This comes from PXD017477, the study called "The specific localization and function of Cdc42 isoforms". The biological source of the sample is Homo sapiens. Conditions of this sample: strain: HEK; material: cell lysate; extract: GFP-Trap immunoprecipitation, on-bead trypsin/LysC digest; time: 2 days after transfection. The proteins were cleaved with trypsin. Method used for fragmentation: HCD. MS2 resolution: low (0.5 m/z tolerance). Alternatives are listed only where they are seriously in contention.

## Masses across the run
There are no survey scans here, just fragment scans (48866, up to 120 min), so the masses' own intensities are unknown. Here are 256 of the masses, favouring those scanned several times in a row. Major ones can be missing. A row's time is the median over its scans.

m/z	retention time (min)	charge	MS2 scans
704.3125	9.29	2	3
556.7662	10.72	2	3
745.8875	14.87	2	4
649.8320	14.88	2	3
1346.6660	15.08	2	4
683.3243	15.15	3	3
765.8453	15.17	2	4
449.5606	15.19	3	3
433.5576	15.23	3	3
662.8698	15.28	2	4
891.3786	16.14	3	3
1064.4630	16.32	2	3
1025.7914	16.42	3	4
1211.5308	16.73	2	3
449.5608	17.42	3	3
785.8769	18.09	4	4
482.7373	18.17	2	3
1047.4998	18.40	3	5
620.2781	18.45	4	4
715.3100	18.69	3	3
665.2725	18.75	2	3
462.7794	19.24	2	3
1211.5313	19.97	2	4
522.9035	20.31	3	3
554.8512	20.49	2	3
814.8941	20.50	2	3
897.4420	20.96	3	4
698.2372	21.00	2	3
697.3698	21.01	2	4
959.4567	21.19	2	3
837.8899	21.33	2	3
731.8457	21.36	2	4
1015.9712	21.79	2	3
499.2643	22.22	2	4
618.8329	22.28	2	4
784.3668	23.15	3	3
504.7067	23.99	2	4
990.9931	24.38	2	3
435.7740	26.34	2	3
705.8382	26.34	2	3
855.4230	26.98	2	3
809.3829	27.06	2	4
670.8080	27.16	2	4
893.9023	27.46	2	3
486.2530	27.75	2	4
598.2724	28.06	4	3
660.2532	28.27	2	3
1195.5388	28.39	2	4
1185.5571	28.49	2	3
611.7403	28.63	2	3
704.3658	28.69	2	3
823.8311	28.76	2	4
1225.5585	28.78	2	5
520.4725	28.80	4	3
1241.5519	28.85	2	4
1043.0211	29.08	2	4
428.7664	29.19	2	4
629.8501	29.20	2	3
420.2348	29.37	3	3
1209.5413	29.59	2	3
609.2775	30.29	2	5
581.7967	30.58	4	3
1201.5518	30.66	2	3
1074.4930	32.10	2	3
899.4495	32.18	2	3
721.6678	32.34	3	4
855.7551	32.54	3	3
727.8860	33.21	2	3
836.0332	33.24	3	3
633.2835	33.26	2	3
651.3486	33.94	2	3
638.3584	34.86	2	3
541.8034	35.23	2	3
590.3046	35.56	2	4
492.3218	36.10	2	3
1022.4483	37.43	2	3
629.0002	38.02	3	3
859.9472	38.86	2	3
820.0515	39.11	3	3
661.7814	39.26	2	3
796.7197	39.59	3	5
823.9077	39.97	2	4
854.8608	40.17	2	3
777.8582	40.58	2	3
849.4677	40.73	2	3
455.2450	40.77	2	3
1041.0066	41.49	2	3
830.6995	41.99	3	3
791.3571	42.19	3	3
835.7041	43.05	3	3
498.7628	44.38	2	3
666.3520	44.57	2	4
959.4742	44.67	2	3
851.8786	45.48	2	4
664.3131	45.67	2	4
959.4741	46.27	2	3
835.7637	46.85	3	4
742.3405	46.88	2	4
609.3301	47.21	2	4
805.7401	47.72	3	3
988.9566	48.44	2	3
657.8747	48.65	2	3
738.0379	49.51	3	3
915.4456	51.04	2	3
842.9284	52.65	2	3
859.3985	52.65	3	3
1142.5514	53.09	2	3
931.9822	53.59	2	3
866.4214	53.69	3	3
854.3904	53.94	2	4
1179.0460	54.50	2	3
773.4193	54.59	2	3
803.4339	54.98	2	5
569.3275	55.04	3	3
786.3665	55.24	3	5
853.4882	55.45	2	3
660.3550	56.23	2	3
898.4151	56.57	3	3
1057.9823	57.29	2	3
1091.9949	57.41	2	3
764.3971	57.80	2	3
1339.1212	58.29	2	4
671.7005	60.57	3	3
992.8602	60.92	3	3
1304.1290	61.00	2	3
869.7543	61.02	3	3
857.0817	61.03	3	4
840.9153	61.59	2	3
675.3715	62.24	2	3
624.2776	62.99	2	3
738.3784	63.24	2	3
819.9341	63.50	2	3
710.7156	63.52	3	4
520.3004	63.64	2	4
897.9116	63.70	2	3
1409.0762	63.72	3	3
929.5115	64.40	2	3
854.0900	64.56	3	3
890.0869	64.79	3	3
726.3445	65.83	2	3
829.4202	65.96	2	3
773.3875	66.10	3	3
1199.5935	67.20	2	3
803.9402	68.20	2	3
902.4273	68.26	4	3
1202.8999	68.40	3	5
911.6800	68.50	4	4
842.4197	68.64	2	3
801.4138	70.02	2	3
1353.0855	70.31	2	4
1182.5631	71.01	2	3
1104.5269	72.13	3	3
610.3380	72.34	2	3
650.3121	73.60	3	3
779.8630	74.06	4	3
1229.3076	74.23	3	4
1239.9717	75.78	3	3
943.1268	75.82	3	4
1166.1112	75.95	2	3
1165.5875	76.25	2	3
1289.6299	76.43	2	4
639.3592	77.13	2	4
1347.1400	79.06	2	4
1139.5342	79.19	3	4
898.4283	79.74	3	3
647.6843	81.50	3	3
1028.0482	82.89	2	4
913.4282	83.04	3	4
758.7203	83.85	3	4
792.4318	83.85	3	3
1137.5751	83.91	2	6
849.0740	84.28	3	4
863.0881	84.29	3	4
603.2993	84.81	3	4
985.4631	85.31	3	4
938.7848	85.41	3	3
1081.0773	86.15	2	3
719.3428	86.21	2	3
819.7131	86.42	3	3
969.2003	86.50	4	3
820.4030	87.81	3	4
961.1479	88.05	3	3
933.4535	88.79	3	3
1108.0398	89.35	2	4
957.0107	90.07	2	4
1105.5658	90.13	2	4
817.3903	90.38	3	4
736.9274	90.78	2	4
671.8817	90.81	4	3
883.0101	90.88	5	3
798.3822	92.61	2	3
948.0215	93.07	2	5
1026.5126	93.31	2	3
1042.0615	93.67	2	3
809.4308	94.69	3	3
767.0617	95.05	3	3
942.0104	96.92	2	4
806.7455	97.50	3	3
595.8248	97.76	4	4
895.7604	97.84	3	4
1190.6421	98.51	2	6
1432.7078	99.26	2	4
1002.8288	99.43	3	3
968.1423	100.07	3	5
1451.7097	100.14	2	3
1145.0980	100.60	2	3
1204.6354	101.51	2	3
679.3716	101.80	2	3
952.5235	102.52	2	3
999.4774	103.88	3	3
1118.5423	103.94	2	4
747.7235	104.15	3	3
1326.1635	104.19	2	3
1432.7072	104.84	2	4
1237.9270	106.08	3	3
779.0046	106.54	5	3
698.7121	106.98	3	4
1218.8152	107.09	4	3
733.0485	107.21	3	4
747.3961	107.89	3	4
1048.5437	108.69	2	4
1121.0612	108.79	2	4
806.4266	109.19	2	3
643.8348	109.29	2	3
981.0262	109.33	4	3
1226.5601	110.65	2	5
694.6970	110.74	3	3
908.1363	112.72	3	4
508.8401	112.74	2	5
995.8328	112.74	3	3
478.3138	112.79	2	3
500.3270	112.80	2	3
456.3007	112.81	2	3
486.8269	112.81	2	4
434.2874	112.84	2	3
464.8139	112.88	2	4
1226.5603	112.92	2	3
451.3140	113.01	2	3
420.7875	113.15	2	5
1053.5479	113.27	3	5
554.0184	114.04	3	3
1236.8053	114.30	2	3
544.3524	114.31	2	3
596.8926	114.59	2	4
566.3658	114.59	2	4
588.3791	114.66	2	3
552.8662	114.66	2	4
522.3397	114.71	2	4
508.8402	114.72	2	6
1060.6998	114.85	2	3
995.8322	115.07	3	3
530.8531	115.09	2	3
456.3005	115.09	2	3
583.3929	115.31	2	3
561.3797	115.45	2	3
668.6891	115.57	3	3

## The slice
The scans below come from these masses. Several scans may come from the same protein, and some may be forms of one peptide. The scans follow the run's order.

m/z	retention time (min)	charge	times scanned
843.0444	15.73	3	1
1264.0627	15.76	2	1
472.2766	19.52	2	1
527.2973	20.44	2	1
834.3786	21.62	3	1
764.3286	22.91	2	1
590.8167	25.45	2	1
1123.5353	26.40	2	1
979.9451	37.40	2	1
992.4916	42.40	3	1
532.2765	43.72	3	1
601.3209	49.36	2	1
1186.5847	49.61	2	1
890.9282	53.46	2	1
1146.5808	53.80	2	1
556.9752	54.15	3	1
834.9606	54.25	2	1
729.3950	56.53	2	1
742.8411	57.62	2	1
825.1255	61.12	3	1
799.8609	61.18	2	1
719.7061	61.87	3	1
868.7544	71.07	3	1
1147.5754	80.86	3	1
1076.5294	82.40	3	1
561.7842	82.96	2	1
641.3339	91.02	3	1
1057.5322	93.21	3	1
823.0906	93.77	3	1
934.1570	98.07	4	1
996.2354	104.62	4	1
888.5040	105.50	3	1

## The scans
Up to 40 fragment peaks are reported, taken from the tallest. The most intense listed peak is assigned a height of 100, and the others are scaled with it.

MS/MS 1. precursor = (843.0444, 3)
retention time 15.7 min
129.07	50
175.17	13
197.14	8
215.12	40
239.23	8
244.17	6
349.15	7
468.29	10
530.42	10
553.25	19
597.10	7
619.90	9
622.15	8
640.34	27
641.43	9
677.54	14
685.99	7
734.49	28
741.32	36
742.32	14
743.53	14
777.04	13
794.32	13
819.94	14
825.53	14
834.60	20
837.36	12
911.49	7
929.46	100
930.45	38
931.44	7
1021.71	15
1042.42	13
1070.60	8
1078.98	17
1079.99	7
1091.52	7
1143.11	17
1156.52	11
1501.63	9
Peak labels: 175.17 y1 +R, 349.15 y3 +SS, 553.25 y5 +GF, 640.34 y6 +S, 741.32 y7 +T, 929.46 y9 +ST, 1042.42 y10 +I, 1156.52 y11 +N, 1501.63 y14 +DDD, 819.94 y15++ +H, 1021.71 y19++, 1078.98 y20++ +D, 1143.11 y21++ +K, 743.53 b13++, 911.49 y9-H2O, 468.29 b4-H2O, 619.90 b11-H2O++, 677.54 b12-H2O++, 734.49 b13-H2O++, 834.60 b15-H2O++, 215.12 a2, 794.32 y22-H2O+++ or y22-NH3+++, 837.36 precursor-H2O+++, 641.43 y6 M+1, 742.32 y7 M+1, 930.45 y9 M+1
Candidate: EIKDSTSQHDDDNISTTSGFSSR, 99%
Protein: Nuclear pore complex protein Nup153 (NUP153, P49790)

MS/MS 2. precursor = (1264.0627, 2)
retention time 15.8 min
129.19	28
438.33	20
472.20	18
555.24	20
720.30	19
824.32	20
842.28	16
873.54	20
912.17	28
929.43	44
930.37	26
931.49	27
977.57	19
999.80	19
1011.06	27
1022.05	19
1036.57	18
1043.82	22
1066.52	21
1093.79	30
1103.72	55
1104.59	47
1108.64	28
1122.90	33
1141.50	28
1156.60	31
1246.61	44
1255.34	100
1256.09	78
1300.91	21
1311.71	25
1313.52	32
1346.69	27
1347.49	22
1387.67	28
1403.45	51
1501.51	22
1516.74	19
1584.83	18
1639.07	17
Same neutral mass as scan 1, at another charge and at about the same time. Recurring here: scan 1's y9, y11 and y14.
Peak labels: 842.28 y8, 929.43 y9 +S, 1156.60 y11 +NI, 1501.51 y14 +DDD, 1141.50 b10, 824.32 y8-H2O, 555.24 b5-H2O, 1255.34 precursor-H2O++, 930.37 y9 M+1
Candidate: EIKDSTSQHDDDNISTTSGFSSR, 90%
Protein: Nuclear pore complex protein Nup153 (NUP153, P49790)

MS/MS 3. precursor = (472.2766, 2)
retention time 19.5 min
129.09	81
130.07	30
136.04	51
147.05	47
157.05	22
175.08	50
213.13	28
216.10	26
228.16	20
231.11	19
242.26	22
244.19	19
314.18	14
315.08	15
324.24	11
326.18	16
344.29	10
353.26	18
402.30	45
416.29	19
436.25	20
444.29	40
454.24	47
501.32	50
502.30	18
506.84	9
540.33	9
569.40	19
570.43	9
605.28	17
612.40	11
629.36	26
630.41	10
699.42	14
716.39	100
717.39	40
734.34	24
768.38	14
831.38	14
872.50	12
Peak labels: 147.05 y1 +K, 244.19 y2 +P, 716.39 y7, 228.16 b2 +RA, 402.30 b4 +SS, 454.24 y4-NH3, 699.42 y7-NH3, 129.09 a1, 612.40 y6-NH3 or b6-NH3, 629.36 y6 or b6, 717.39 y7 M+1
Candidate: RASSARAPK, 99%
Protein: FH2 domain-containing protein 1 (FHDC1, Q9C0D6)

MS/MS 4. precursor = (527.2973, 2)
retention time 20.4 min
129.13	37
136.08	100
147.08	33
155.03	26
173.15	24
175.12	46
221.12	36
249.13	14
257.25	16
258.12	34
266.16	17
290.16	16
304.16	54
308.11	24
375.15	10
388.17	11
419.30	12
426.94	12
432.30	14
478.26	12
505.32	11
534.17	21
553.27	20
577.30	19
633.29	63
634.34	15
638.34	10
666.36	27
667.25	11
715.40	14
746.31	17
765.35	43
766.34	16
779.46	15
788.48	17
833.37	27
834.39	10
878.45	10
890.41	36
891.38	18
Peak labels: 147.08 y1 +K, 388.17 y3 +LQ, 788.48 y7, 266.16 b2 +HQ, 553.27 b5 +ACL, 666.36 b6 +L, 779.46 b7 +L, 129.13 y1-H2O, 257.25 y2-H2O, 258.12 y2-NH3, 249.13 b2-NH3, 638.34 a6, 667.25 b6 M+1
Candidate: HQACLLLQK, 90%
Protein: Myb-binding protein 1A (MYBBP1A, Q9BQG0)

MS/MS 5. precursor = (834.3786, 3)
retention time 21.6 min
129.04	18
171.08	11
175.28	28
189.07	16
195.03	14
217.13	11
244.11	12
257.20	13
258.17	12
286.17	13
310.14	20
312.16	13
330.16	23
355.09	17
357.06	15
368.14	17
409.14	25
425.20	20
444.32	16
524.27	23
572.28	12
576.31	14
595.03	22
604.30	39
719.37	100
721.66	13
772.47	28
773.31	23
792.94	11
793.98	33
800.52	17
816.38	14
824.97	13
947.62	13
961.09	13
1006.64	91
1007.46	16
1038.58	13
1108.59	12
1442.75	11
Peak labels: 772.47 y7, 721.66 y15++, 800.52 y17++ +GT, 572.28 y18+++ +D, 1006.64 y21++ +PAE, 217.13 b2 +SE, 195.03 b4++ +DG, 129.04 y1-H2O, 286.17 y2-NH3, 189.07 a2
Candidate: SEDGTPAEDGTPAATGGSQPPSMGRK, 60% / none of these, 40%
Protein: Myb-binding protein 1A (MYBBP1A, Q9BQG0), if the peptide is right

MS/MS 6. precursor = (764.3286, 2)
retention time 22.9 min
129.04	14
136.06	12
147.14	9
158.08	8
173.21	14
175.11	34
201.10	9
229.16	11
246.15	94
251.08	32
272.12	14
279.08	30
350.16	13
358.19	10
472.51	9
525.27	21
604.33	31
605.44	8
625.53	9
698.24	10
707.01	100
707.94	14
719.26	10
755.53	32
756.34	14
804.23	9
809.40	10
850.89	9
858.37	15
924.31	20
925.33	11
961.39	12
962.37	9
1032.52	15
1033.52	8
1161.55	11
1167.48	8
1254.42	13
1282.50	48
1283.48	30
Peak labels: 175.11 y1 +R, 246.15 y2 +A, 604.33 y6, 719.26 y7 +D, 525.27 y10++ +ACR, 625.53 y12++ +AE, 707.01 y13++ +Y, 279.08 b2 +DY, 350.16 b3 +A, 809.40 b7, 924.31 b8 +D, 1282.50 b12, 158.08 y1-NH3, 229.16 y2-NH3, 358.19 y3-NH3, 858.37 y8-NH3, 961.39 y9-NH3, 1032.52 y10-NH3, 1161.55 y11-NH3, 251.08 a2, 755.53 precursor-H2O++, 136.06 immonium Y, 605.44 y6 M+1, 925.33 b8 M+1, 1033.52 y10-NH3 M+1, 1283.48 b12 M+1
Candidate: DYAEACRDASAEAR, 90%
Protein: Mitochondrial import inner membrane translocase subunit Tim29 (TIMM29, Q9BSF4)

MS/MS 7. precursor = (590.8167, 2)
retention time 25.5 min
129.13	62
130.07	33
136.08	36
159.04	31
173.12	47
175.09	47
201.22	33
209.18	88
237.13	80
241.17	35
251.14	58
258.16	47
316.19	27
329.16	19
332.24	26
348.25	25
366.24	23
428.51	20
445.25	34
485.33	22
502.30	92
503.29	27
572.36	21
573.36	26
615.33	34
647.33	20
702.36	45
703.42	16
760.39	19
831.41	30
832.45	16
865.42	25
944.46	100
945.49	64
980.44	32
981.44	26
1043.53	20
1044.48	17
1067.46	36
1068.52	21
Peak labels: 175.09 y1 +R, 329.16 y3 +PG, 647.33 y7, 760.39 y8 +L, 831.41 y9 +A, 944.46 y10 +L, 1043.53 y11 +V, 237.13 b2 +HV, 332.24 b3-H2O, 209.18 a2, 832.45 y9 M+1, 945.49 y10 M+1
Candidate: HVLALTGCGPGR, 90%
Protein: Protein HGH1 homolog (HGH1, Q9BTY7)

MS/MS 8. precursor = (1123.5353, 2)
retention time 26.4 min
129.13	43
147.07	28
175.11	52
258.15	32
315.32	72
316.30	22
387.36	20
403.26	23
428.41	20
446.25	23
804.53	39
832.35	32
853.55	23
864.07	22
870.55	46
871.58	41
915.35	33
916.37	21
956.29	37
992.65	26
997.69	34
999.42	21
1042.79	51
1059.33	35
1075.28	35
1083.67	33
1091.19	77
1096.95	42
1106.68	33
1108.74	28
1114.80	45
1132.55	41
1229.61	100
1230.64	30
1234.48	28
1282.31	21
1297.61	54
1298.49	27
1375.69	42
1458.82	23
Peak labels: 147.07 y1 +K, 315.32 y3 +PA, 1132.55 y10, 1229.61 y11 +P, 956.29 y17++, 129.13 y1-H2O, 999.42 b9-H2O, 1458.82 y13 or b13, 1114.80 precursor-H2O++, 1230.64 y11 M+1
Candidate: STFSFSMTKPSEKESEQPAK, 90%
Protein: Nuclear pore complex protein Nup153 (NUP153, P49790)

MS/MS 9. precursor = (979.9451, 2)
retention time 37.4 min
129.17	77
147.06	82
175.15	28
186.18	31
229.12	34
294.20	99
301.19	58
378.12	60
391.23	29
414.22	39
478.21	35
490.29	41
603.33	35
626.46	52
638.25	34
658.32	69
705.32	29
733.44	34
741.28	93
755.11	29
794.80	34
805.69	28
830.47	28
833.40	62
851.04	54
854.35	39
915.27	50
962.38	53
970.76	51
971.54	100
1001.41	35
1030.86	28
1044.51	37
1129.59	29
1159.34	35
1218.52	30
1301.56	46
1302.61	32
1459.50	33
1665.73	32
Peak labels: 147.06 y1 +K, 294.20 y2 +F, 638.25 y5 +NDD, 741.28 y6 +C, 854.35 y7 +I, 1001.41 y8 +F, 1129.59 y9 +K, 1301.56 y11 +GD, 186.18 b2 +GK, 301.19 b3 +D, 414.22 b4 +I, 658.32 b6 +ED, 1218.52 b11, 1665.73 b15, 833.40 b15++, 129.17 y1-H2O, 391.23 y3-H2O, 970.76 precursor-H2O++, 1302.61 y11 M+1
Candidate: GKDIEDGDKFICNDDFK, 90%
Protein: Cullin-4B (CUL4B, Q13620)

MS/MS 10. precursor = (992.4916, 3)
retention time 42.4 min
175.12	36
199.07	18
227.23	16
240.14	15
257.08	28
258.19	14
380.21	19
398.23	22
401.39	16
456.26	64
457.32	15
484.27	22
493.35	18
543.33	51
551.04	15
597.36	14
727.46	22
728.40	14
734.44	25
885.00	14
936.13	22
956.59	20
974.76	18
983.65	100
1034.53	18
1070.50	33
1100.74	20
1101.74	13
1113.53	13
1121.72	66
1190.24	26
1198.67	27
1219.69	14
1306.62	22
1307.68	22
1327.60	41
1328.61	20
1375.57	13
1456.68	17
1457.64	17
Peak labels: 175.12 y1 +R, 401.39 y3 +II, 1034.53 y9, 1219.69 y11 +NA, 1306.62 y12 +S, 1121.72 y20++, 1190.24 y21++ +H, 1375.57 y24++ +EQI, 227.23 b2 +LI, 484.27 b4 +EQ, 597.36 b5 +I, 734.44 b6 +H, 936.13 b16++, 956.59 y17-H2O++, 456.26 a4, 1070.50 b19-H2O++ or b19-NH3++, 1307.68 y12 M+1
Candidate: LIEQIHPSKDENQHSNASQSLCDIIR, 90%
Protein: Serine/threonine-protein phosphatase 6 regulatory subunit 1 (PPP6R1, Q9UPN7)

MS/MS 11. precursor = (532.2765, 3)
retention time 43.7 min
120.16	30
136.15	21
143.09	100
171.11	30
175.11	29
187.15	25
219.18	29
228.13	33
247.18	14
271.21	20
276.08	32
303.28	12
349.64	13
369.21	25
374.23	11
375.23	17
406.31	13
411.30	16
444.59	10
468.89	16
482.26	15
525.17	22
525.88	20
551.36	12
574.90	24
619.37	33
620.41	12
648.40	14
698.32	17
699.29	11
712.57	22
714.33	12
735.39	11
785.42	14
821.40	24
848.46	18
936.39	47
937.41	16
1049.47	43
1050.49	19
Peak labels: -
Candidate: no confident match

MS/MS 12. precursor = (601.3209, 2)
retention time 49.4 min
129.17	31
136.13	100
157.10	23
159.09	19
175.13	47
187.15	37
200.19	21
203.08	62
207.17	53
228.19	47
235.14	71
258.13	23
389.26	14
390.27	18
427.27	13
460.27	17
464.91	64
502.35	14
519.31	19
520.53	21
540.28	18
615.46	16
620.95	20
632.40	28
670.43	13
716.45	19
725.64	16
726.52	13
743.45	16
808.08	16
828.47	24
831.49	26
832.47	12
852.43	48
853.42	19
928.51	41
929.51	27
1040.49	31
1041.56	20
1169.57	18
Peak labels: 389.26 y3 +LEK, 502.35 y4 +L, 615.46 y5 +L, 716.45 y6 +T, 831.49 y7 +D, 928.51 y8 +P, 464.91 y8++, 203.08 b2 +SD, 129.17 y1-H2O, 258.13 y2-H2O, 175.13 a2, 832.47 y7 M+1, 929.51 y8 M+1
Candidate: SDAPDTLLLEK, 99%
Protein: Geranylgeranyl transferase type-2 subunit beta (RABGGTB, P53611)

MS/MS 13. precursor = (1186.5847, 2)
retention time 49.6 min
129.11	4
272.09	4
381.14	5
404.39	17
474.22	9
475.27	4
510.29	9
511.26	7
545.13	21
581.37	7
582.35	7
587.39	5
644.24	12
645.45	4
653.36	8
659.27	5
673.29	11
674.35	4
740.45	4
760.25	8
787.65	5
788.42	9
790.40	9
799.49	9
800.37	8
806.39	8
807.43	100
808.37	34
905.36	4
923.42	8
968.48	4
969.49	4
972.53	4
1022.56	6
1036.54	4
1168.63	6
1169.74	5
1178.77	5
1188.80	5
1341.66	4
Peak labels: -
Candidate: unidentified

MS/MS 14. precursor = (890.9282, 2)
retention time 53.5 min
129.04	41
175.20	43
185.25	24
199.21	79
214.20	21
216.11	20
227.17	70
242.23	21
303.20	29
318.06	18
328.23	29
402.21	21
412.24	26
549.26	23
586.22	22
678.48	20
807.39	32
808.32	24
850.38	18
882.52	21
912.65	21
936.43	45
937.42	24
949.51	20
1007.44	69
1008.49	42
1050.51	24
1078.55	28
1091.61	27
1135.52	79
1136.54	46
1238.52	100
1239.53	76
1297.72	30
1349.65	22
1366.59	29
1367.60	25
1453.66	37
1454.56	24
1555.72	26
Peak labels: 175.20 y1 +R, 303.20 y2 +Q, 402.21 y3 +V, 549.26 y4 +F, 678.48 y5 +E, 807.39 y6 +E, 936.43 y7 +E, 1007.44 y8 +A, 1078.55 y9 +A, 1135.52 y10 +G, 1238.52 y11 +C, 1366.59 y12 +Q, 1453.66 y13 +S, 227.17 b2 +LL, 328.23 b3 +T, 1349.65 y12-NH3, 199.21 a2, 937.42 y7 M+1, 1008.49 y8 M+1, 1136.54 y10 M+1, 1239.53 y11 M+1, 1367.60 y12 M+1, 1454.56 y13 M+1
Candidate: LLTSQCGAAEEEFVQR, 90%
Protein: Small ribosomal subunit protein uS9m (MRPS9, P82933)

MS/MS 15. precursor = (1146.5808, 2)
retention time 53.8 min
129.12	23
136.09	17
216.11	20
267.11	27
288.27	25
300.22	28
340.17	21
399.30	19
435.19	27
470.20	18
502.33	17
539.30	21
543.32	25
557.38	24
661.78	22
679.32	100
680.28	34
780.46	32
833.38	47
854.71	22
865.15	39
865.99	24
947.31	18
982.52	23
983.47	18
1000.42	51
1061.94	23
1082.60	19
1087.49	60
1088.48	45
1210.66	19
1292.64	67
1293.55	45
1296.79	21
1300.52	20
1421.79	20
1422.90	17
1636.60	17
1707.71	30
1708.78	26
Peak labels: 435.19 y4, 679.32 y6 +PF, 780.46 y7 +T, 1082.60 y10 +NST, 1292.64 y12 +PI, 1421.79 y13 +E, 1636.60 y15 +SK, 1707.71 y16 +A, 947.31 y17++ +W, 1061.94 y19++ +EV, 300.22 b3 +IGE, 399.30 b4 +V, 1000.42 b9, 1210.66 b11 +PI, 129.12 y1-H2O, 216.11 y2-H2O, 982.52 b9-H2O, 557.38 a5, 680.28 y6 M+1, 1293.55 y12 M+1, 1422.90 y13 M+1, 1708.78 y16 M+1
Candidate: IGEVWASKEPINSTTPFNSSK, 99%
Protein: Protein ELYS (AHCTF1, Q8WYP5)

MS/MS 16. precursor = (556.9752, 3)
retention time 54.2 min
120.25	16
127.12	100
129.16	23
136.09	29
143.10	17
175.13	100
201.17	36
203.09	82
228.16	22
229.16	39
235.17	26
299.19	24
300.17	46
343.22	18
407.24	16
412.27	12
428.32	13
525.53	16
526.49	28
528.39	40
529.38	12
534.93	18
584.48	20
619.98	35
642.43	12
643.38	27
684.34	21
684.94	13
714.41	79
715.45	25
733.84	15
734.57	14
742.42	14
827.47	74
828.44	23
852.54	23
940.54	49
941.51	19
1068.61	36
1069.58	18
Peak labels: 175.13 y1 +R, 343.22 y3 +AP, 528.39 y5 +GK, 643.38 y6 +D, 714.41 y7 +A, 827.47 y8 +I, 940.54 y9 +L, 1068.61 y10 +Q, 534.93 y10++, 584.48 y11++ +V, 619.98 y12++ +A, 684.34 y13++ +E, 733.84 y14++ +V, 203.09 b2 +AM, 529.38 y5 M+1, 715.45 y7 M+1, 828.44 y8 M+1, 941.51 y9 M+1, 1069.58 y10 M+1
Candidate: AMVEAVQLIADGKAPR, 99%
Protein: Mitochondrial 10-formyltetrahydrofolate dehydrogenase (ALDH1L2, Q3SY69)

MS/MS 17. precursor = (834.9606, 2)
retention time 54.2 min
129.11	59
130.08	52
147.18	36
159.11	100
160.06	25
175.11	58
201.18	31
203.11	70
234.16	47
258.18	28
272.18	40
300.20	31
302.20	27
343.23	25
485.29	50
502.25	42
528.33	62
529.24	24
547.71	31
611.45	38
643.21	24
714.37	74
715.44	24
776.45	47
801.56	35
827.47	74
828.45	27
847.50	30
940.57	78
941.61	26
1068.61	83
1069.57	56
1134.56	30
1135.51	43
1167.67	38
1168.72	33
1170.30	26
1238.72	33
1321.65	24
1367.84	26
Same neutral mass as scan 16, in a different charge state and at about the same time. Shared peaks include that scan's b2, y3, y5, y6, y7, y8, y9 and y10.
Peak labels: 272.18 y2 +PR, 343.23 y3 +A, 528.33 y5 +GK, 643.21 y6 +D, 714.37 y7 +A, 827.47 y8 +I, 940.57 y9 +L, 1068.61 y10 +Q, 1167.67 y11 +V, 1238.72 y12 +A, 1367.84 y13 +E, 203.11 b2 +AM, 302.20 b3 +V, 502.25 b5 +EA, 175.11 y1 or a2, 529.24 y5 M+1, 715.44 y7 M+1, 828.45 y8 M+1, 941.61 y9 M+1, 1069.57 y10 M+1, 1168.72 y11 M+1
Candidate: AMVEAVQLIADGKAPR, 99%
Protein: Mitochondrial 10-formyltetrahydrofolate dehydrogenase (ALDH1L2, Q3SY69)

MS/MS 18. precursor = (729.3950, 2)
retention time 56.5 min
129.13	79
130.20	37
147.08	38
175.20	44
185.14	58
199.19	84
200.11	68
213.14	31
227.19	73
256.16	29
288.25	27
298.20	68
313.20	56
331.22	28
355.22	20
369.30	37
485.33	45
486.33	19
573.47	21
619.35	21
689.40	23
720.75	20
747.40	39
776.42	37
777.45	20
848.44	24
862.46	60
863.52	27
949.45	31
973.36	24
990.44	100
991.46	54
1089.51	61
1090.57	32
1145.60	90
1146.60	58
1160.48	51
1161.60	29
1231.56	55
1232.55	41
Peak labels: 175.20 y1 +R, 288.25 y2 +I, 619.35 y5 +CVE, 747.40 y6 +Q, 862.46 y7 +D, 990.44 y8 +Q, 1089.51 y9 +V, 1160.48 y10 +A, 1231.56 y11 +A, 227.19 b2 +LL, 298.20 b3 +A, 369.30 b4 +A, 973.36 y8-NH3, 199.19 a2, 863.52 y7 M+1, 991.46 y8 M+1, 1090.57 y9 M+1, 1161.60 y10 M+1, 1232.55 y11 M+1
Candidate: LLAAVQDQCVEIR, 90%
Protein: NBAS subunit of NRZ tethering complex (NBAS, A2RRP1)

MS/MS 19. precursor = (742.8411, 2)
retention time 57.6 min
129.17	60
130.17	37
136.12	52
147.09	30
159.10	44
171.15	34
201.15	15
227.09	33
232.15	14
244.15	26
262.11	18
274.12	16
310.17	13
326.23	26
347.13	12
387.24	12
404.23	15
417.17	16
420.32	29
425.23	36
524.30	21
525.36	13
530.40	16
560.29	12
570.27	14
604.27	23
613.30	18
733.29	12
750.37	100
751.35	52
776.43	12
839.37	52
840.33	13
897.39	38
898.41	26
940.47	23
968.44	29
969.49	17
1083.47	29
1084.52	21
Peak labels: 147.09 y1 +K, 262.11 y2 +D, 425.23 y3 +Y, 524.30 y4 +V, 750.37 y6 +PE, 897.39 y7 +F, 968.44 y8 +A, 1083.47 y9 +D, 171.15 b2 +LG, 274.12 b3 +C, 129.17 y1-H2O, 244.15 y2-H2O, 733.29 y6-NH3, 570.27 b6-H2O, 136.12 immonium Y, 751.35 y6 M+1, 898.41 y7 M+1, 969.49 y8 M+1, 1084.52 y9 M+1
Candidate: LGCQDAFPEVYDK, 90%
Protein: Delta(24)-sterol reductase (DHCR24, Q15392)

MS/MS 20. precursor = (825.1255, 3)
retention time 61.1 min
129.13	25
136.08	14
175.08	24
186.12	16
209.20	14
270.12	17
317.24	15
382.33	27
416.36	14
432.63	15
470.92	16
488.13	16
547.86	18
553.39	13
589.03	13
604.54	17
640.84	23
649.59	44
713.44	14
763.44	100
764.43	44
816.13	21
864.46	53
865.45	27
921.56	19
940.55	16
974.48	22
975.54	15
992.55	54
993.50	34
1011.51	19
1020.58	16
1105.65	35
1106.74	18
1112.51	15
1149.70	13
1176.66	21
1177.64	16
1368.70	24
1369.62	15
Peak labels: 175.08 y1 +R, 317.24 y3 +AA, 416.36 y4 +V, 553.39 y5 +H, 763.44 y7 +PL, 382.33 y7++, 864.46 y8 +T, 992.55 y9 +Q, 1105.65 y10 +L, 1176.66 y11 +A, 589.03 y11++, 713.44 b6, 940.55 b8 +IN, 470.92 b8++, 1011.51 b9 +A, 1112.51 b10 +T, 649.59 b12++ +NA, 1368.70 b13 +A, 974.48 y9-H2O, 1020.58 b19-H2O++, 640.84 b12-NH3++ or b12-H2O++, 764.43 y7 M+1, 865.45 y8 M+1, 993.50 y9 M+1, 1106.74 y10 M+1, 1177.64 y11 M+1, 1369.62 b13 M+1
Candidate: ITDRNLINATNAALQTPLHVAAR, 99%
Protein: Serine/threonine-protein phosphatase 6 regulatory ankyrin repeat subunit A (ANKRD28, O15084)

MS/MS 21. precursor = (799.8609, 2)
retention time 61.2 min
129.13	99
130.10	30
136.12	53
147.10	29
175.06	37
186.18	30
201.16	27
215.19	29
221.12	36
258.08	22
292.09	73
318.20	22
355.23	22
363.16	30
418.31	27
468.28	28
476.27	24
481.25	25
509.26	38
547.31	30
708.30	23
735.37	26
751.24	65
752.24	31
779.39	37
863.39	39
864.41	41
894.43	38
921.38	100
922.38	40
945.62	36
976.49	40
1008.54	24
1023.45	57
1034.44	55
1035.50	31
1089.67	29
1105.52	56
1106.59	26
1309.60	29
Peak labels: 175.06 y1 +R, 751.24 y7, 1034.44 y10 +SVP, 292.09 b2 +YK, 1008.54 b9, 1105.52 b10 +P, 547.31 b4-H2O, 476.27 b8++ or y4-H2O, 752.24 y7 M+1, 1035.50 y10 M+1, 1106.59 b10 M+1
Candidate: YKSWSVPCGPCSER, 90%
Protein: Vascular endothelial growth factor A, long form (VEGFA, P15692)

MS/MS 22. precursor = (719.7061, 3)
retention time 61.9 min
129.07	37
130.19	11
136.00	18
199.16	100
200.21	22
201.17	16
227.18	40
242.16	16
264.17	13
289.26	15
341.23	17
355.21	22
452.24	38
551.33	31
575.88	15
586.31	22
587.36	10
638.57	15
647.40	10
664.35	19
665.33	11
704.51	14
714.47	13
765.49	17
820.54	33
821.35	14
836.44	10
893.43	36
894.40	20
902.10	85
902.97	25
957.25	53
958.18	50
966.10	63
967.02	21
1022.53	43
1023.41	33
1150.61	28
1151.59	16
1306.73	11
Peak labels: 289.26 y3 +GGR, 452.24 y4 +Y, 551.33 y5 +V, 664.35 y6 +L, 765.49 y7 +T, 836.44 y8 +A, 893.43 y9 +G, 1150.61 y11 +KE, 575.88 y11++, 1306.73 y13 +GV, 704.51 y14++ +T, 820.54 y16++ +CE, 902.10 y17++ +Y, 966.10 y18++ +Q, 227.18 b2 +LL, 355.21 b3 +Q, 647.40 y6-NH3, 199.16 a2, 1022.53 y10 or y19++, 136.00 immonium Y, 894.40 y9 M+1, 1151.59 y11 M+1
Candidate: LLQYCETGVKEGATLVYGGR, 90%
Protein: Mitochondrial 10-formyltetrahydrofolate dehydrogenase (ALDH1L2, Q3SY69)

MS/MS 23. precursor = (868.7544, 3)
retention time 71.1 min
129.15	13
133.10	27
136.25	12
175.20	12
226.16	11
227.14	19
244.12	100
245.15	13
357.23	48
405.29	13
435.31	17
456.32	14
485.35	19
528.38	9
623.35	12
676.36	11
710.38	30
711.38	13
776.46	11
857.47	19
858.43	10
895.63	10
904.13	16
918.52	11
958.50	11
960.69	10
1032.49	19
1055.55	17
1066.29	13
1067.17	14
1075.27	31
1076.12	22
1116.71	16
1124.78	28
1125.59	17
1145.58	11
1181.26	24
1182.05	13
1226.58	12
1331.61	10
Peak labels: 175.20 y1 +R, 435.31 y3 +PY, 623.35 y5 +ST, 710.38 y6 +S, 857.47 y7 +F, 958.50 y8 +T, 1055.55 y9 +P, 528.38 y9++, 1226.58 y11 +NG, 904.13 y15++, 960.69 y16++ +L, 1075.27 y18++ +TQ, 1124.78 y19++ +V, 1181.26 y20++ +L, 244.12 b2 +DQ, 357.23 b3 +L, 456.32 b4 +V, 1066.29 y18-H2O++, 226.16 b2-H2O, 227.14 b2-NH3, 918.52 b8-NH3, 136.25 immonium Y, 711.38 y6 M+1, 858.43 y7 M+1
Candidate: DQLVTQLHWQENGPTFSSTPYR, 99%
Protein: Guanine nucleotide-exchange factor SEC12 (PREB, Q9HCU5)

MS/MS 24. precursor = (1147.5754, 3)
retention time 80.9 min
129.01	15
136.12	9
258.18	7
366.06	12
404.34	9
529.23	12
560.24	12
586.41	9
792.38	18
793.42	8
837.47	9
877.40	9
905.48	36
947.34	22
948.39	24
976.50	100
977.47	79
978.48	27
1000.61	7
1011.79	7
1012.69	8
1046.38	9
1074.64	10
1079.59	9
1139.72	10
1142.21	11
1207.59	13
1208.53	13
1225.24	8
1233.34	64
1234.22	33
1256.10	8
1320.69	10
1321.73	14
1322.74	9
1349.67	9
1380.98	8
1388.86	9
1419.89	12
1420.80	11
Peak labels: 404.34 y3 +KEK, 560.24 y5 +GV, 1207.59 y10, 1320.69 y11 +L, 1419.89 y12 +V, 1233.34 y22++, 792.38 b7, 905.48 b8 +I, 976.50 b9 +A, 1011.79 b19++, 129.01 y1-H2O, 258.18 y2-H2O, 793.42 b7 M+1, 977.47 b9 M+1, 1420.80 y12 M+1
Candidate: NRGTVTYIAPPGNYDTSDVVLELEFEGVKEK, 90%
Protein: V-type proton ATPase catalytic subunit A (ATP6V1A, P38606)

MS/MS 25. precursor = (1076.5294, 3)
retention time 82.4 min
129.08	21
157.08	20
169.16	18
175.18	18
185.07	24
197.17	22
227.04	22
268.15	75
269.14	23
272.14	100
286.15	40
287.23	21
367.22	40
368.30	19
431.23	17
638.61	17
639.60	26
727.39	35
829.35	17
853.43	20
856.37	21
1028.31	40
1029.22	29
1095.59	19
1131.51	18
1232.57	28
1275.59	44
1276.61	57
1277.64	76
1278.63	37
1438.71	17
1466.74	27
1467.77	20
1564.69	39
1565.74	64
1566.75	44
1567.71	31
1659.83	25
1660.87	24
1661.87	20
Peak labels: 175.18 y1 +R, 272.14 y2 +P, 727.39 y6, 856.37 y7 +E, 1131.51 y9 +FQ, 1232.57 y10 +T, 1565.74 y13 +YAV, 286.15 b2 +RE, 853.43 b6, 1095.59 b8 +LE, 1466.74 b12, 157.08 y1-H2O, 268.15 b2-H2O, 431.23 b3-H2O, 129.08 a1, 1438.71 a12, 1467.77 b12 M+1, 1566.75 y13 M+1
Candidate: REYYIQLESGQVPVYAVTFQEPENDPR, 90%
Protein: Protein ELYS (AHCTF1, Q8WYP5)

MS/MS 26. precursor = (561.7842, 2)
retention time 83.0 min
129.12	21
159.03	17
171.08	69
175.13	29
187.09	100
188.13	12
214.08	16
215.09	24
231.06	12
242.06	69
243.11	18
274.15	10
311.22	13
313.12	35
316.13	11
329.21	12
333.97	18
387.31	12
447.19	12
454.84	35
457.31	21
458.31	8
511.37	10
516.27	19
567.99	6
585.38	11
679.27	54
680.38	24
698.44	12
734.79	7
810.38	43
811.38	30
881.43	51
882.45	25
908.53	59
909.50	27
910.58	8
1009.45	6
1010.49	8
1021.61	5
Peak labels: 175.13 y1 +R, 274.15 y2 +V, 387.31 y3 +L, 516.27 y4 +E, 679.27 y5 +Y, 810.38 y6 +M, 881.43 y7 +A, 1009.45 y9 +GA, 171.08 b2 +[Acetyl]-AG, 242.06 b3 +A, 313.12 b4 +A, 214.08 a3, 680.38 y5 M+1, 882.45 y7 M+1
Candidate: [Acetyl]-AGAAMYELVR, 99%
Protein: V-type proton ATPase catalytic subunit A (ATP6V1A, P38606)

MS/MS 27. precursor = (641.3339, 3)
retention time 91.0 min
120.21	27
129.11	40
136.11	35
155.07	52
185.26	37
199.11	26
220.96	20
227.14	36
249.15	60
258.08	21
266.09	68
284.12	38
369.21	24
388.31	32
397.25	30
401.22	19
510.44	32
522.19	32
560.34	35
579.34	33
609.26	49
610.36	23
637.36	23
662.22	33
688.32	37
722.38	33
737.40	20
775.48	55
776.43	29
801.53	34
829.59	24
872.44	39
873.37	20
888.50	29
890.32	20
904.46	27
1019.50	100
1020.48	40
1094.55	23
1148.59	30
Peak labels: -
Candidate: no peptide assigned

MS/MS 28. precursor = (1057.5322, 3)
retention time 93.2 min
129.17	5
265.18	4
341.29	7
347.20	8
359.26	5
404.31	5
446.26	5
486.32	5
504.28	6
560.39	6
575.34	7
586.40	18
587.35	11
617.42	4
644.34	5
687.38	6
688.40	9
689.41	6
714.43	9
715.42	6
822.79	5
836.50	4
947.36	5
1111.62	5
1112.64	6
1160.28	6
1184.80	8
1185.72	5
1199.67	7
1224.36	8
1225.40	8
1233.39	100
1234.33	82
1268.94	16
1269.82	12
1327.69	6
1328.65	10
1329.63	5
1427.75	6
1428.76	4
Against scan 24, the neutral mass is about 270.13 Da lighter. Recurring here: that scan's y3, y5 and y22++.
Peak labels: 404.31 y3 +KEK, 560.39 y5 +GV, 836.50 y7 +FE, 1184.80 y21++, 1233.39 y22++ +P, 1268.94 y23++ +A, 359.26 b4, 129.17 y1-H2O, 486.32 y4-NH3, 947.36 y8-H2O, 1224.36 y22-H2O++, 341.29 b4-H2O, 504.28 b5-H2O, 617.42 b6-H2O, 688.40 b7-H2O
Candidate: GTVTYIAPPGNYDTSDVVLELEFEGVKEK, 90%
Protein: V-type proton ATPase catalytic subunit A (ATP6V1A, P38606)

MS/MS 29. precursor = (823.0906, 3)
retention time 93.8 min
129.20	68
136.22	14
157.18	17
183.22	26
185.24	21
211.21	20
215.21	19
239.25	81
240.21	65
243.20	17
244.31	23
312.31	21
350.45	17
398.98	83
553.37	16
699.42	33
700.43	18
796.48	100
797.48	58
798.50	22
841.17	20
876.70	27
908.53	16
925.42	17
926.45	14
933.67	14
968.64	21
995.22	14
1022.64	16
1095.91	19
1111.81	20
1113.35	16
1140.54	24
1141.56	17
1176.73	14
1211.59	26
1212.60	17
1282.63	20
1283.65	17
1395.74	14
Peak labels: 1140.54 y10, 1211.59 y11 +A, 1282.63 y12 +A, 1395.74 y13 +L, 841.17 y16++ +GDI, 876.70 y17++ +A, 968.64 y19++ +AL, 157.18 y1-H2O, 1141.56 y10 M+1, 1212.60 y11 M+1, 1283.65 y12 M+1
Candidate: ATMNLALAGDILAAGQDAHCQLLR selected as M+1, 75% / ATMN[+0.9840]LALAGDILAAGQDAHCQLLR, 10% / none of these, 15%
Deamidation and a 13C precursor both add about 1 Da.
Protein: Guanine nucleotide-exchange factor SEC12 (PREB, Q9HCU5)

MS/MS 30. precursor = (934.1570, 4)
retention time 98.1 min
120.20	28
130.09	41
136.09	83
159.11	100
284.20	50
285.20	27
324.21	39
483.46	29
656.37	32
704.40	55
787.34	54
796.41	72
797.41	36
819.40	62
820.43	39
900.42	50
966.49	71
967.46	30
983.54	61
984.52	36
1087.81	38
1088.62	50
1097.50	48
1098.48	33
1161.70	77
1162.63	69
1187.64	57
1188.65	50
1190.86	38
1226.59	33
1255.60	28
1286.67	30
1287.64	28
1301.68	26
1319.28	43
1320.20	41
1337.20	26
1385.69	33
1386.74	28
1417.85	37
Peak labels: 284.20 y2 +HK, 704.40 y6, 819.40 y7 +D, 966.49 y8 +F, 1097.50 y9 +M, 1226.59 y10 +E, 1417.85 y22++, 324.21 b3 +SVH, 656.37 b6 +GFQ, 787.34 b7 +M, 900.42 b8 +L, 1087.81 b18++, 1161.70 b19++ +F, 1319.28 b21++ +WE, 120.20 immonium F, 136.09 immonium Y, 159.11 immonium W, 820.43 y7 M+1, 967.46 y8 M+1, 1098.48 y9 M+1
Candidate: SVHGFQMLYADCYMNREEFWEMFDGSLYHK, 90%
Protein: Delta(24)-sterol reductase (DHCR24, Q15392)

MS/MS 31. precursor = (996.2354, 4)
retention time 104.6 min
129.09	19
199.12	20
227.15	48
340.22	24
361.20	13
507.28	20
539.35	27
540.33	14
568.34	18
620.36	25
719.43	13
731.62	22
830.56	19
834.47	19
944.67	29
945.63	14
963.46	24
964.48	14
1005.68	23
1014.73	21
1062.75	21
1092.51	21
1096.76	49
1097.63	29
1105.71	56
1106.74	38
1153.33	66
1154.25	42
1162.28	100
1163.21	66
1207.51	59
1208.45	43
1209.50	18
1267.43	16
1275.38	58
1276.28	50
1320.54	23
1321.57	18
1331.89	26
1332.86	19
Peak labels: 507.28 y4, 620.36 y5 +L, 719.43 y6 +V, 834.47 y7 +D, 963.46 y8 +E, 1092.51 y9 +E, 1207.51 y10 +D, 1320.54 y11 +L, 830.56 y14++ +PEL, 1005.68 b17++, 1105.71 b19++ +LS, 1162.28 b20++ +L, 1275.38 b22++ +PE, 1331.89 b23++ +L, 129.09 y1-H2O, 361.20 y3-H2O, 1096.76 b19-H2O++, 964.48 y8 M+1, 1208.45 y10 M+1, 1321.57 y11 M+1
Candidate: FDLHTSSHLDTLLEREDLSLPELLDEEDVLQECK, 90%
Protein: Serine/threonine-protein phosphatase 6 regulatory subunit 1 (PPP6R1, Q9UPN7)

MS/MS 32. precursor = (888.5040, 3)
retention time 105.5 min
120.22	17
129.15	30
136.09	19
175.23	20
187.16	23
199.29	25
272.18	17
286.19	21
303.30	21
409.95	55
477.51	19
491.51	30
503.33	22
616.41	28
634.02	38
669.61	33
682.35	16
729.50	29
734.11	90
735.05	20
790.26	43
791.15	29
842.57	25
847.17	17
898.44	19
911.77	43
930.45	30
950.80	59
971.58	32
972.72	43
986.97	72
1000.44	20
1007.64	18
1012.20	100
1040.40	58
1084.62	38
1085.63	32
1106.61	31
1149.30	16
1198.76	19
Peak labels: 175.23 y1 +R, 503.33 y5, 616.41 y6 +I, 729.50 y7 +L, 842.57 y8 +L, 971.58 y9 +E, 1084.62 y10 +I, 409.95 b8++, 491.51 b9++ +Y, 634.02 b12++ +LGD, 669.61 b13++ +A, 734.11 b14++ +E, 790.26 b15++ +I, 847.17 b16++ +I, 911.77 b17++ +E, 286.19 y3-NH3, 129.15 a1, 303.30 y3 or b5++, 136.09 immonium Y, 1085.63 y10 M+1
Candidate: RTPLHAAAYLGDAEIIELLILSGAR, 99%
Protein: Serine/threonine-protein phosphatase 6 regulatory ankyrin repeat subunit A (ANKRD28, O15084)

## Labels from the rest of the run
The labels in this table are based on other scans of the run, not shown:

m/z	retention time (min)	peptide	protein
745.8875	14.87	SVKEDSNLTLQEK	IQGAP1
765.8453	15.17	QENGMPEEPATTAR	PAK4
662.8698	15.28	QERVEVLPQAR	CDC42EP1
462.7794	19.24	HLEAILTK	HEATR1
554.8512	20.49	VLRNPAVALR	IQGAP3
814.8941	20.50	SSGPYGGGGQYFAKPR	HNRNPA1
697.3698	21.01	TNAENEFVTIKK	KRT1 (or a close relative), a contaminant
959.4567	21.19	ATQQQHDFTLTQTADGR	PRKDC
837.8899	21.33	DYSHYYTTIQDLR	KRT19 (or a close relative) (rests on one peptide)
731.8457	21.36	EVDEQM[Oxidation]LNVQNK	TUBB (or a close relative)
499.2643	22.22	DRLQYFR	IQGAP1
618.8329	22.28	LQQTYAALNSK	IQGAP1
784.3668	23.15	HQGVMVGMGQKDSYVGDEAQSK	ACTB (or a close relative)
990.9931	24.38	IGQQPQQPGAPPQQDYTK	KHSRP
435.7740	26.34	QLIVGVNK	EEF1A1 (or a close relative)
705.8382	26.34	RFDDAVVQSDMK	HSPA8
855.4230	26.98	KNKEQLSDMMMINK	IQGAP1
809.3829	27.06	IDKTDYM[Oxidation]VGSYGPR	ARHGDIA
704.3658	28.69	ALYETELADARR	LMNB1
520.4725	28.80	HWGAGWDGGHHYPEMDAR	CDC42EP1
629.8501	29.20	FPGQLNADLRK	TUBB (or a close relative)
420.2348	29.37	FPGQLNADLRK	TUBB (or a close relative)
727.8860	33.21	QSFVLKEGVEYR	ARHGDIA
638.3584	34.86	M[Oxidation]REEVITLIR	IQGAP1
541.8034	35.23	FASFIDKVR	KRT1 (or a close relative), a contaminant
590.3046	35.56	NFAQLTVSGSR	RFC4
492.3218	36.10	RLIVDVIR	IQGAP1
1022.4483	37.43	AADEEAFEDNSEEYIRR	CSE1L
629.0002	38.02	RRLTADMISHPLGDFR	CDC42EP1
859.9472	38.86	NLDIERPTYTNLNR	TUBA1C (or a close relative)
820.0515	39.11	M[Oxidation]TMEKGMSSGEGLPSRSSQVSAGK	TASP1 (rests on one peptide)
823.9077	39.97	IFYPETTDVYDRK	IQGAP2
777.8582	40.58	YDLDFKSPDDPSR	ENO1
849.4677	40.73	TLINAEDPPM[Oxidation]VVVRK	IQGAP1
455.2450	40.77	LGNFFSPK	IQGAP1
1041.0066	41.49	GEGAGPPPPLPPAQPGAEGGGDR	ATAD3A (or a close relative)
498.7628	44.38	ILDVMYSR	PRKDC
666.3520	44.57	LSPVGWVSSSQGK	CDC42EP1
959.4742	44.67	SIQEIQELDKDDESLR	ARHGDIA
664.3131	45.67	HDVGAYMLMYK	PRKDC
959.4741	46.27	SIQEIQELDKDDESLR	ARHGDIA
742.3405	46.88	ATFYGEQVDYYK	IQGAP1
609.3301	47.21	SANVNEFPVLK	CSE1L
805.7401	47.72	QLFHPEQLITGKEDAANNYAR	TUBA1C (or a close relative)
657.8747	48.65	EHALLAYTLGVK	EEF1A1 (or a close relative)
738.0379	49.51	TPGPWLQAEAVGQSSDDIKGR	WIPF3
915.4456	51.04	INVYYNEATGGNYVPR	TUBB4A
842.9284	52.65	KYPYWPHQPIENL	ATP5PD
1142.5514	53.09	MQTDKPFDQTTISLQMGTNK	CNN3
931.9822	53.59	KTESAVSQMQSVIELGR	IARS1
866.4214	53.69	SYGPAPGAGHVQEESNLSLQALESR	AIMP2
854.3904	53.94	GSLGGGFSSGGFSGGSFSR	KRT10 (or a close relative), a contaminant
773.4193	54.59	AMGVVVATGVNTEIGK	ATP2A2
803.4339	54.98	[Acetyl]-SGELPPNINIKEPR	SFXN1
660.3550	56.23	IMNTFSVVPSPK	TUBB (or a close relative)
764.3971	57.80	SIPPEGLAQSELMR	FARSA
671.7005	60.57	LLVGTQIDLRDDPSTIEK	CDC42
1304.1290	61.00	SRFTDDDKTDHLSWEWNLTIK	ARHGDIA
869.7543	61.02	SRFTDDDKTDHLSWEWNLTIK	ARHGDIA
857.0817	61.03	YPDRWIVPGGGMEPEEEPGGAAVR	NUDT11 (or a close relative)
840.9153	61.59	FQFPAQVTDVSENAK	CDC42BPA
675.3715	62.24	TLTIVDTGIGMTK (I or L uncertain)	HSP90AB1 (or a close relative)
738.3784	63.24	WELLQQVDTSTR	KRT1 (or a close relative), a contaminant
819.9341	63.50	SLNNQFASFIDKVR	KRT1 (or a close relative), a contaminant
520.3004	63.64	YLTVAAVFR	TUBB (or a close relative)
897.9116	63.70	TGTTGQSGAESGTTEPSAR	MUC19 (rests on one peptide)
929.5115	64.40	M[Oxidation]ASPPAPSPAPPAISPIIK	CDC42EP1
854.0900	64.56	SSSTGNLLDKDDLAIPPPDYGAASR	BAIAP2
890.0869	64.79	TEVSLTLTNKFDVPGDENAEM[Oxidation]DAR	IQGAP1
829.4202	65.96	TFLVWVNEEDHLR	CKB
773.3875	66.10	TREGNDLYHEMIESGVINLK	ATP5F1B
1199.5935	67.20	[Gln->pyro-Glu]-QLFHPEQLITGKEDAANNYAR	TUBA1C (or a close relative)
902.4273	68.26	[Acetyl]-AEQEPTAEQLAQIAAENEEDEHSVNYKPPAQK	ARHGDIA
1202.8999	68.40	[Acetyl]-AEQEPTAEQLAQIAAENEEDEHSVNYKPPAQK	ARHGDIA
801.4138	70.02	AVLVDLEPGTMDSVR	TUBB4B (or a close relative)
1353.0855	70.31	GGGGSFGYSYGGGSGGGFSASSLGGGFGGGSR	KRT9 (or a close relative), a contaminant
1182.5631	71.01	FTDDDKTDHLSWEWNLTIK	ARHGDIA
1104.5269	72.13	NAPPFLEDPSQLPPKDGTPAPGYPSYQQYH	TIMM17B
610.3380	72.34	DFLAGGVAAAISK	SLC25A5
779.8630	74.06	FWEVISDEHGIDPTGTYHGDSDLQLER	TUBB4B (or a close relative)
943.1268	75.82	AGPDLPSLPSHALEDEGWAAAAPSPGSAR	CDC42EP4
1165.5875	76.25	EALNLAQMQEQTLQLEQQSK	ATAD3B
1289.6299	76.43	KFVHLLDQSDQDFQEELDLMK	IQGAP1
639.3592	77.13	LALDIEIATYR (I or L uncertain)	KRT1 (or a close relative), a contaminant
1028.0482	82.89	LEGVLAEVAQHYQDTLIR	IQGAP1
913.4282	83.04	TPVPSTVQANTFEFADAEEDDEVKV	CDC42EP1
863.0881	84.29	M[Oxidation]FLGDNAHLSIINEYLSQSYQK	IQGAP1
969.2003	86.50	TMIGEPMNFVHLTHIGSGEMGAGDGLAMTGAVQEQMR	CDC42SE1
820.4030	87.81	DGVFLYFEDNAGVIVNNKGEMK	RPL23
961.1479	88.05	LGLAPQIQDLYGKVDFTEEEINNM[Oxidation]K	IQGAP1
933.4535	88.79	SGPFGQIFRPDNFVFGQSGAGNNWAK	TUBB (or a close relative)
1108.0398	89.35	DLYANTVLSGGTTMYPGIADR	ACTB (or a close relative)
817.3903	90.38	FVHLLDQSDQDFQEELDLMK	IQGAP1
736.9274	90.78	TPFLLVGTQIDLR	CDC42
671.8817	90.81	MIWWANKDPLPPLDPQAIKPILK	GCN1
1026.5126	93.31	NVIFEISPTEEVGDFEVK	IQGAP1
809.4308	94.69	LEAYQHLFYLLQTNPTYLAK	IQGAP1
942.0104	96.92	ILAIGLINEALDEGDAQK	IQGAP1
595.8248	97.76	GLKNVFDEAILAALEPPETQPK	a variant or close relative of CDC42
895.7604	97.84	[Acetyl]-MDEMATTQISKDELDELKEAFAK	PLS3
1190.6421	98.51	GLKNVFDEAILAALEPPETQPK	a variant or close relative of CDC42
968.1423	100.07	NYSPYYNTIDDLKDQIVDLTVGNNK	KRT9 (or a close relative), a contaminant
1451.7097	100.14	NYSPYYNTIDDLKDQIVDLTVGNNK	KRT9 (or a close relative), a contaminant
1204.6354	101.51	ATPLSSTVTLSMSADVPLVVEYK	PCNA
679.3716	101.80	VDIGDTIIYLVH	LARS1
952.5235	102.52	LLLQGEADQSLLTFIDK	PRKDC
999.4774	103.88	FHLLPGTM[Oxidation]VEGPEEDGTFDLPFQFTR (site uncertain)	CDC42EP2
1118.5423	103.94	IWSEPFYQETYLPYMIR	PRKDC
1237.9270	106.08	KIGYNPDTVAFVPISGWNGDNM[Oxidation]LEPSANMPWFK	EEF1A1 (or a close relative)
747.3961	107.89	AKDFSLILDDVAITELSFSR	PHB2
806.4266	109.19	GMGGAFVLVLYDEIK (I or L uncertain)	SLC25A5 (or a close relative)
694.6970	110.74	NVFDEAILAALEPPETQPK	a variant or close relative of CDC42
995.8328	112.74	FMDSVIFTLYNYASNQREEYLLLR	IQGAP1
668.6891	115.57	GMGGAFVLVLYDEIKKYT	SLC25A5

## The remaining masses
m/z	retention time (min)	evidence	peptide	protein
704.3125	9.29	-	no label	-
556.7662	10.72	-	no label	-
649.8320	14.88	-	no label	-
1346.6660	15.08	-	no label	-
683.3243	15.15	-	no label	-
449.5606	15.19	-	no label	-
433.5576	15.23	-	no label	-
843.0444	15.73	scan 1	EIKDSTSQHDDDNISTTSGFSSR	NUP153
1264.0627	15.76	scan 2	EIKDSTSQHDDDNISTTSGFSSR	NUP153
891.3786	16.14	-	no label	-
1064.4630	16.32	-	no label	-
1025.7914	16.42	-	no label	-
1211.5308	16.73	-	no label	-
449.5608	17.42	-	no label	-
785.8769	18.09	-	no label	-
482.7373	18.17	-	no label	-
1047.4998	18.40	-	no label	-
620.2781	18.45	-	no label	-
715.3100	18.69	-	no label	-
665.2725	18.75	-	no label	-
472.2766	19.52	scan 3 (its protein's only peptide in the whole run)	RASSARAPK	FHDC1 (rests on one peptide)
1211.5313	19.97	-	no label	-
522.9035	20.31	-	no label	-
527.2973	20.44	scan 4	HQACLLLQK	MYBBP1A
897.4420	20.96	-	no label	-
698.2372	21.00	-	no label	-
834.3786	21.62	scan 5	SEDGTPAEDGTPAATGGSQPPSMGRK (uncertain)	MYBBP1A, if the peptide is right
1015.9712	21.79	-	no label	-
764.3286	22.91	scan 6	DYAEACRDASAEAR	TIMM29
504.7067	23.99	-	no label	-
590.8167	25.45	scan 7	HVLALTGCGPGR	HGH1
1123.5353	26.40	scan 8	STFSFSMTKPSEKESEQPAK	NUP153
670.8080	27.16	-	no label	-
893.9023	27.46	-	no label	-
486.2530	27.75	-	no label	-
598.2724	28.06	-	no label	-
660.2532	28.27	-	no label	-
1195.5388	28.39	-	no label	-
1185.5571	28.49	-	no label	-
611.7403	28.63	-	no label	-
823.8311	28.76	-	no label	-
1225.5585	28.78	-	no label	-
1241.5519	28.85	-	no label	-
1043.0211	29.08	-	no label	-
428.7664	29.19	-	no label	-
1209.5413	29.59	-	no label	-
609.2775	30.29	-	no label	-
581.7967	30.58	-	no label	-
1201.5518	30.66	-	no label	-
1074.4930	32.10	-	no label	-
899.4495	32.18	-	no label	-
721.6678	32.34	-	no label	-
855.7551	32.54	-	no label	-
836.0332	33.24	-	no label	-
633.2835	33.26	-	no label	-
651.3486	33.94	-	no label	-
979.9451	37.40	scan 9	GKDIEDGDKFICNDDFK	CUL4B
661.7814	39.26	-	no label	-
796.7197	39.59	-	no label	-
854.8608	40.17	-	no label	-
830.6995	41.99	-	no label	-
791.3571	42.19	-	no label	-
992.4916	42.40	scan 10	LIEQIHPSKDENQHSNASQSLCDIIR	PPP6R1
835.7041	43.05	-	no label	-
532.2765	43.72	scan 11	no label	-
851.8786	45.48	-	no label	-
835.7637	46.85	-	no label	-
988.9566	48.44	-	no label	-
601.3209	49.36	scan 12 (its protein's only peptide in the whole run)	SDAPDTLLLEK	RABGGTB (rests on one peptide)
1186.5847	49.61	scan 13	no label	-
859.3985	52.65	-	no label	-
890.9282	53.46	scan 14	LLTSQCGAAEEEFVQR	MRPS9
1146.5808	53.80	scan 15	IGEVWASKEPINSTTPFNSSK	AHCTF1
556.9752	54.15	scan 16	AMVEAVQLIADGKAPR	ALDH1L2
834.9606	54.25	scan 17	AMVEAVQLIADGKAPR	ALDH1L2
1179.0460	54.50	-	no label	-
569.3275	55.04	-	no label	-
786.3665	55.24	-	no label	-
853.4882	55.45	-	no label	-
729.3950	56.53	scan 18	LLAAVQDQCVEIR	NBAS
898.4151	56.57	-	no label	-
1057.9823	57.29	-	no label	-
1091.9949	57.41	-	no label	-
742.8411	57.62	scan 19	LGCQDAFPEVYDK	DHCR24
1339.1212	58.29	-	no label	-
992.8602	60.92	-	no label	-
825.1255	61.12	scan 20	ITDRNLINATNAALQTPLHVAAR	ANKRD28
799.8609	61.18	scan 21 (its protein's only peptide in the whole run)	YKSWSVPCGPCSER	VEGFA (rests on one peptide)
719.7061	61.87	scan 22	LLQYCETGVKEGATLVYGGR	ALDH1L2
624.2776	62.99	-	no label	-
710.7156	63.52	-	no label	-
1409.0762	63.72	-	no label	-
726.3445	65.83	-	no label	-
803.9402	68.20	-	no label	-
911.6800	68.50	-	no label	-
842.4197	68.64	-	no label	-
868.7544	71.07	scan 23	DQLVTQLHWQENGPTFSSTPYR	PREB
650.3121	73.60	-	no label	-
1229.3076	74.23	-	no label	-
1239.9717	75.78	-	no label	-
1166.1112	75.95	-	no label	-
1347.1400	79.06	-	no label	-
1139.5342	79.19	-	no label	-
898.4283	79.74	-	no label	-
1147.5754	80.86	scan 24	NRGTVTYIAPPGNYDTSDVVLELEFEGVKEK	ATP6V1A
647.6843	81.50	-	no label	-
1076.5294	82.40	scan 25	REYYIQLESGQVPVYAVTFQEPENDPR	AHCTF1
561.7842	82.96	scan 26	[Acetyl]-AGAAMYELVR	ATP6V1A
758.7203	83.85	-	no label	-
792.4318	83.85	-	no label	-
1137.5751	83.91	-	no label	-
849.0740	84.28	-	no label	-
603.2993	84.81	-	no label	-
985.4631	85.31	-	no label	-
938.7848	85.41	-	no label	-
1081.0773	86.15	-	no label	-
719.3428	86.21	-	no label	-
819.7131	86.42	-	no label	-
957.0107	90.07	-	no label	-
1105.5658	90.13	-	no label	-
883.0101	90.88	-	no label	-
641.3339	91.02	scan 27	no label	-
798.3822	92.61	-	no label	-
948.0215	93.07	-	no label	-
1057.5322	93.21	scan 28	GTVTYIAPPGNYDTSDVVLELEFEGVKEK	ATP6V1A
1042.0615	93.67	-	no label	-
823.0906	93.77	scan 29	ATMNLALAGDILAAGQDAHCQLLR selected as M+1 (uncertain)	PREB
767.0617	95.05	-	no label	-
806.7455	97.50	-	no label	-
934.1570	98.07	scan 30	SVHGFQMLYADCYMNREEFWEMFDGSLYHK	DHCR24
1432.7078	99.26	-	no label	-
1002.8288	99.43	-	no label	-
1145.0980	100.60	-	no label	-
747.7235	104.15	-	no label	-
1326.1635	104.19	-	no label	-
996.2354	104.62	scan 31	FDLHTSSHLDTLLEREDLSLPELLDEEDVLQECK	PPP6R1
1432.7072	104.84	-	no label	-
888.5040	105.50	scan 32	RTPLHAAAYLGDAEIIELLILSGAR	ANKRD28
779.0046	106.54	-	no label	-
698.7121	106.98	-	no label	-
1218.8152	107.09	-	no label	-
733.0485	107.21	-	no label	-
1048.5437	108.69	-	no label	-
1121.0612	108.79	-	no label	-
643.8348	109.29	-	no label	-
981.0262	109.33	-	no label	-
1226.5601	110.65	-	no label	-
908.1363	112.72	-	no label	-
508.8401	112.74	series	likely an ethoxylated polymer, in a series 44.026 Da apart in neutral mass	-
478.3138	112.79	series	likely an ethoxylated polymer, in a series 44.026 Da apart in neutral mass	-
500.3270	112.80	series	likely an ethoxylated polymer, in a series 44.026 Da apart in neutral mass	-
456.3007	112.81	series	likely an ethoxylated polymer, in a series 44.026 Da apart in neutral mass	-
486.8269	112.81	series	likely an ethoxylated polymer, in a series 44.026 Da apart in neutral mass	-
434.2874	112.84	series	likely an ethoxylated polymer, in a series 44.026 Da apart in neutral mass	-
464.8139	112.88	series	likely an ethoxylated polymer, in a series 44.026 Da apart in neutral mass	-
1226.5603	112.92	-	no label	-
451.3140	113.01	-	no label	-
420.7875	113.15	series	likely an ethoxylated polymer, in a series 44.026 Da apart in neutral mass	-
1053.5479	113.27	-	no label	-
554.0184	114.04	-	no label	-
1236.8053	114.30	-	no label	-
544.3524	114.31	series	likely an ethoxylated polymer, in a series 44.026 Da apart in neutral mass	-
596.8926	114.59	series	likely an ethoxylated polymer, in a series 44.026 Da apart in neutral mass	-
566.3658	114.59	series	likely an ethoxylated polymer, in a series 44.026 Da apart in neutral mass	-
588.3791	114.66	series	likely an ethoxylated polymer, in a series 44.026 Da apart in neutral mass	-
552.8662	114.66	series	likely an ethoxylated polymer, in a series 44.026 Da apart in neutral mass	-
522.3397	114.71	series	likely an ethoxylated polymer, in a series 44.026 Da apart in neutral mass	-
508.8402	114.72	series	likely an ethoxylated polymer, in a series 44.026 Da apart in neutral mass	-
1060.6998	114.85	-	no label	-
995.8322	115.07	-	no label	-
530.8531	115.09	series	likely an ethoxylated polymer, in a series 44.026 Da apart in neutral mass	-
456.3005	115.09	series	likely an ethoxylated polymer, in a series 44.026 Da apart in neutral mass	-
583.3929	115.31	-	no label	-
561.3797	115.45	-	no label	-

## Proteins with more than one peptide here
- Scans 1, 2 and 8: 2 peptides of Nuclear pore complex protein Nup153 (NUP153, P49790). These scans cover residues 168-190 and 1149-1168 of its 1475 residues.
- Scans 10 and 31: 2 peptides of Serine/threonine-protein phosphatase 6 regulatory subunit 1 (PPP6R1, Q9UPN7). These scans cover residues 5-38 and 195-220 of its 881 residues.
- Scans 15 and 25: 2 peptides of Protein ELYS (AHCTF1, Q8WYP5). These scans cover residues 254-280 and 1062-1082 of its 2266 residues.
- Scans 16, 17 and 22: 2 peptides of Mitochondrial 10-formyltetrahydrofolate dehydrogenase (ALDH1L2, Q3SY69). These scans cover residues 197-212 and 779-798 of its 923 residues.
- Scans 19 and 30: 2 peptides of Delta(24)-sterol reductase (DHCR24, Q15392). These scans cover residues 463-492 and 497-509 of its 516 residues.
- Scans 20 and 32: 2 peptides of Serine/threonine-protein phosphatase 6 regulatory ankyrin repeat subunit A (ANKRD28, O15084). These scans cover residues 42-66 and 913-935 of its 1053 residues.
- Scans 23 and 29: 2 peptides of Guanine nucleotide-exchange factor SEC12 (PREB, Q9HCU5). These scans cover residues 71-94 and 225-246 of its 417 residues.
- Scans 24, 26 and 28: 3 peptides of V-type proton ATPase catalytic subunit A (ATP6V1A, P38606). These scans cover residues 35-44 and 172-202 of its 617 residues.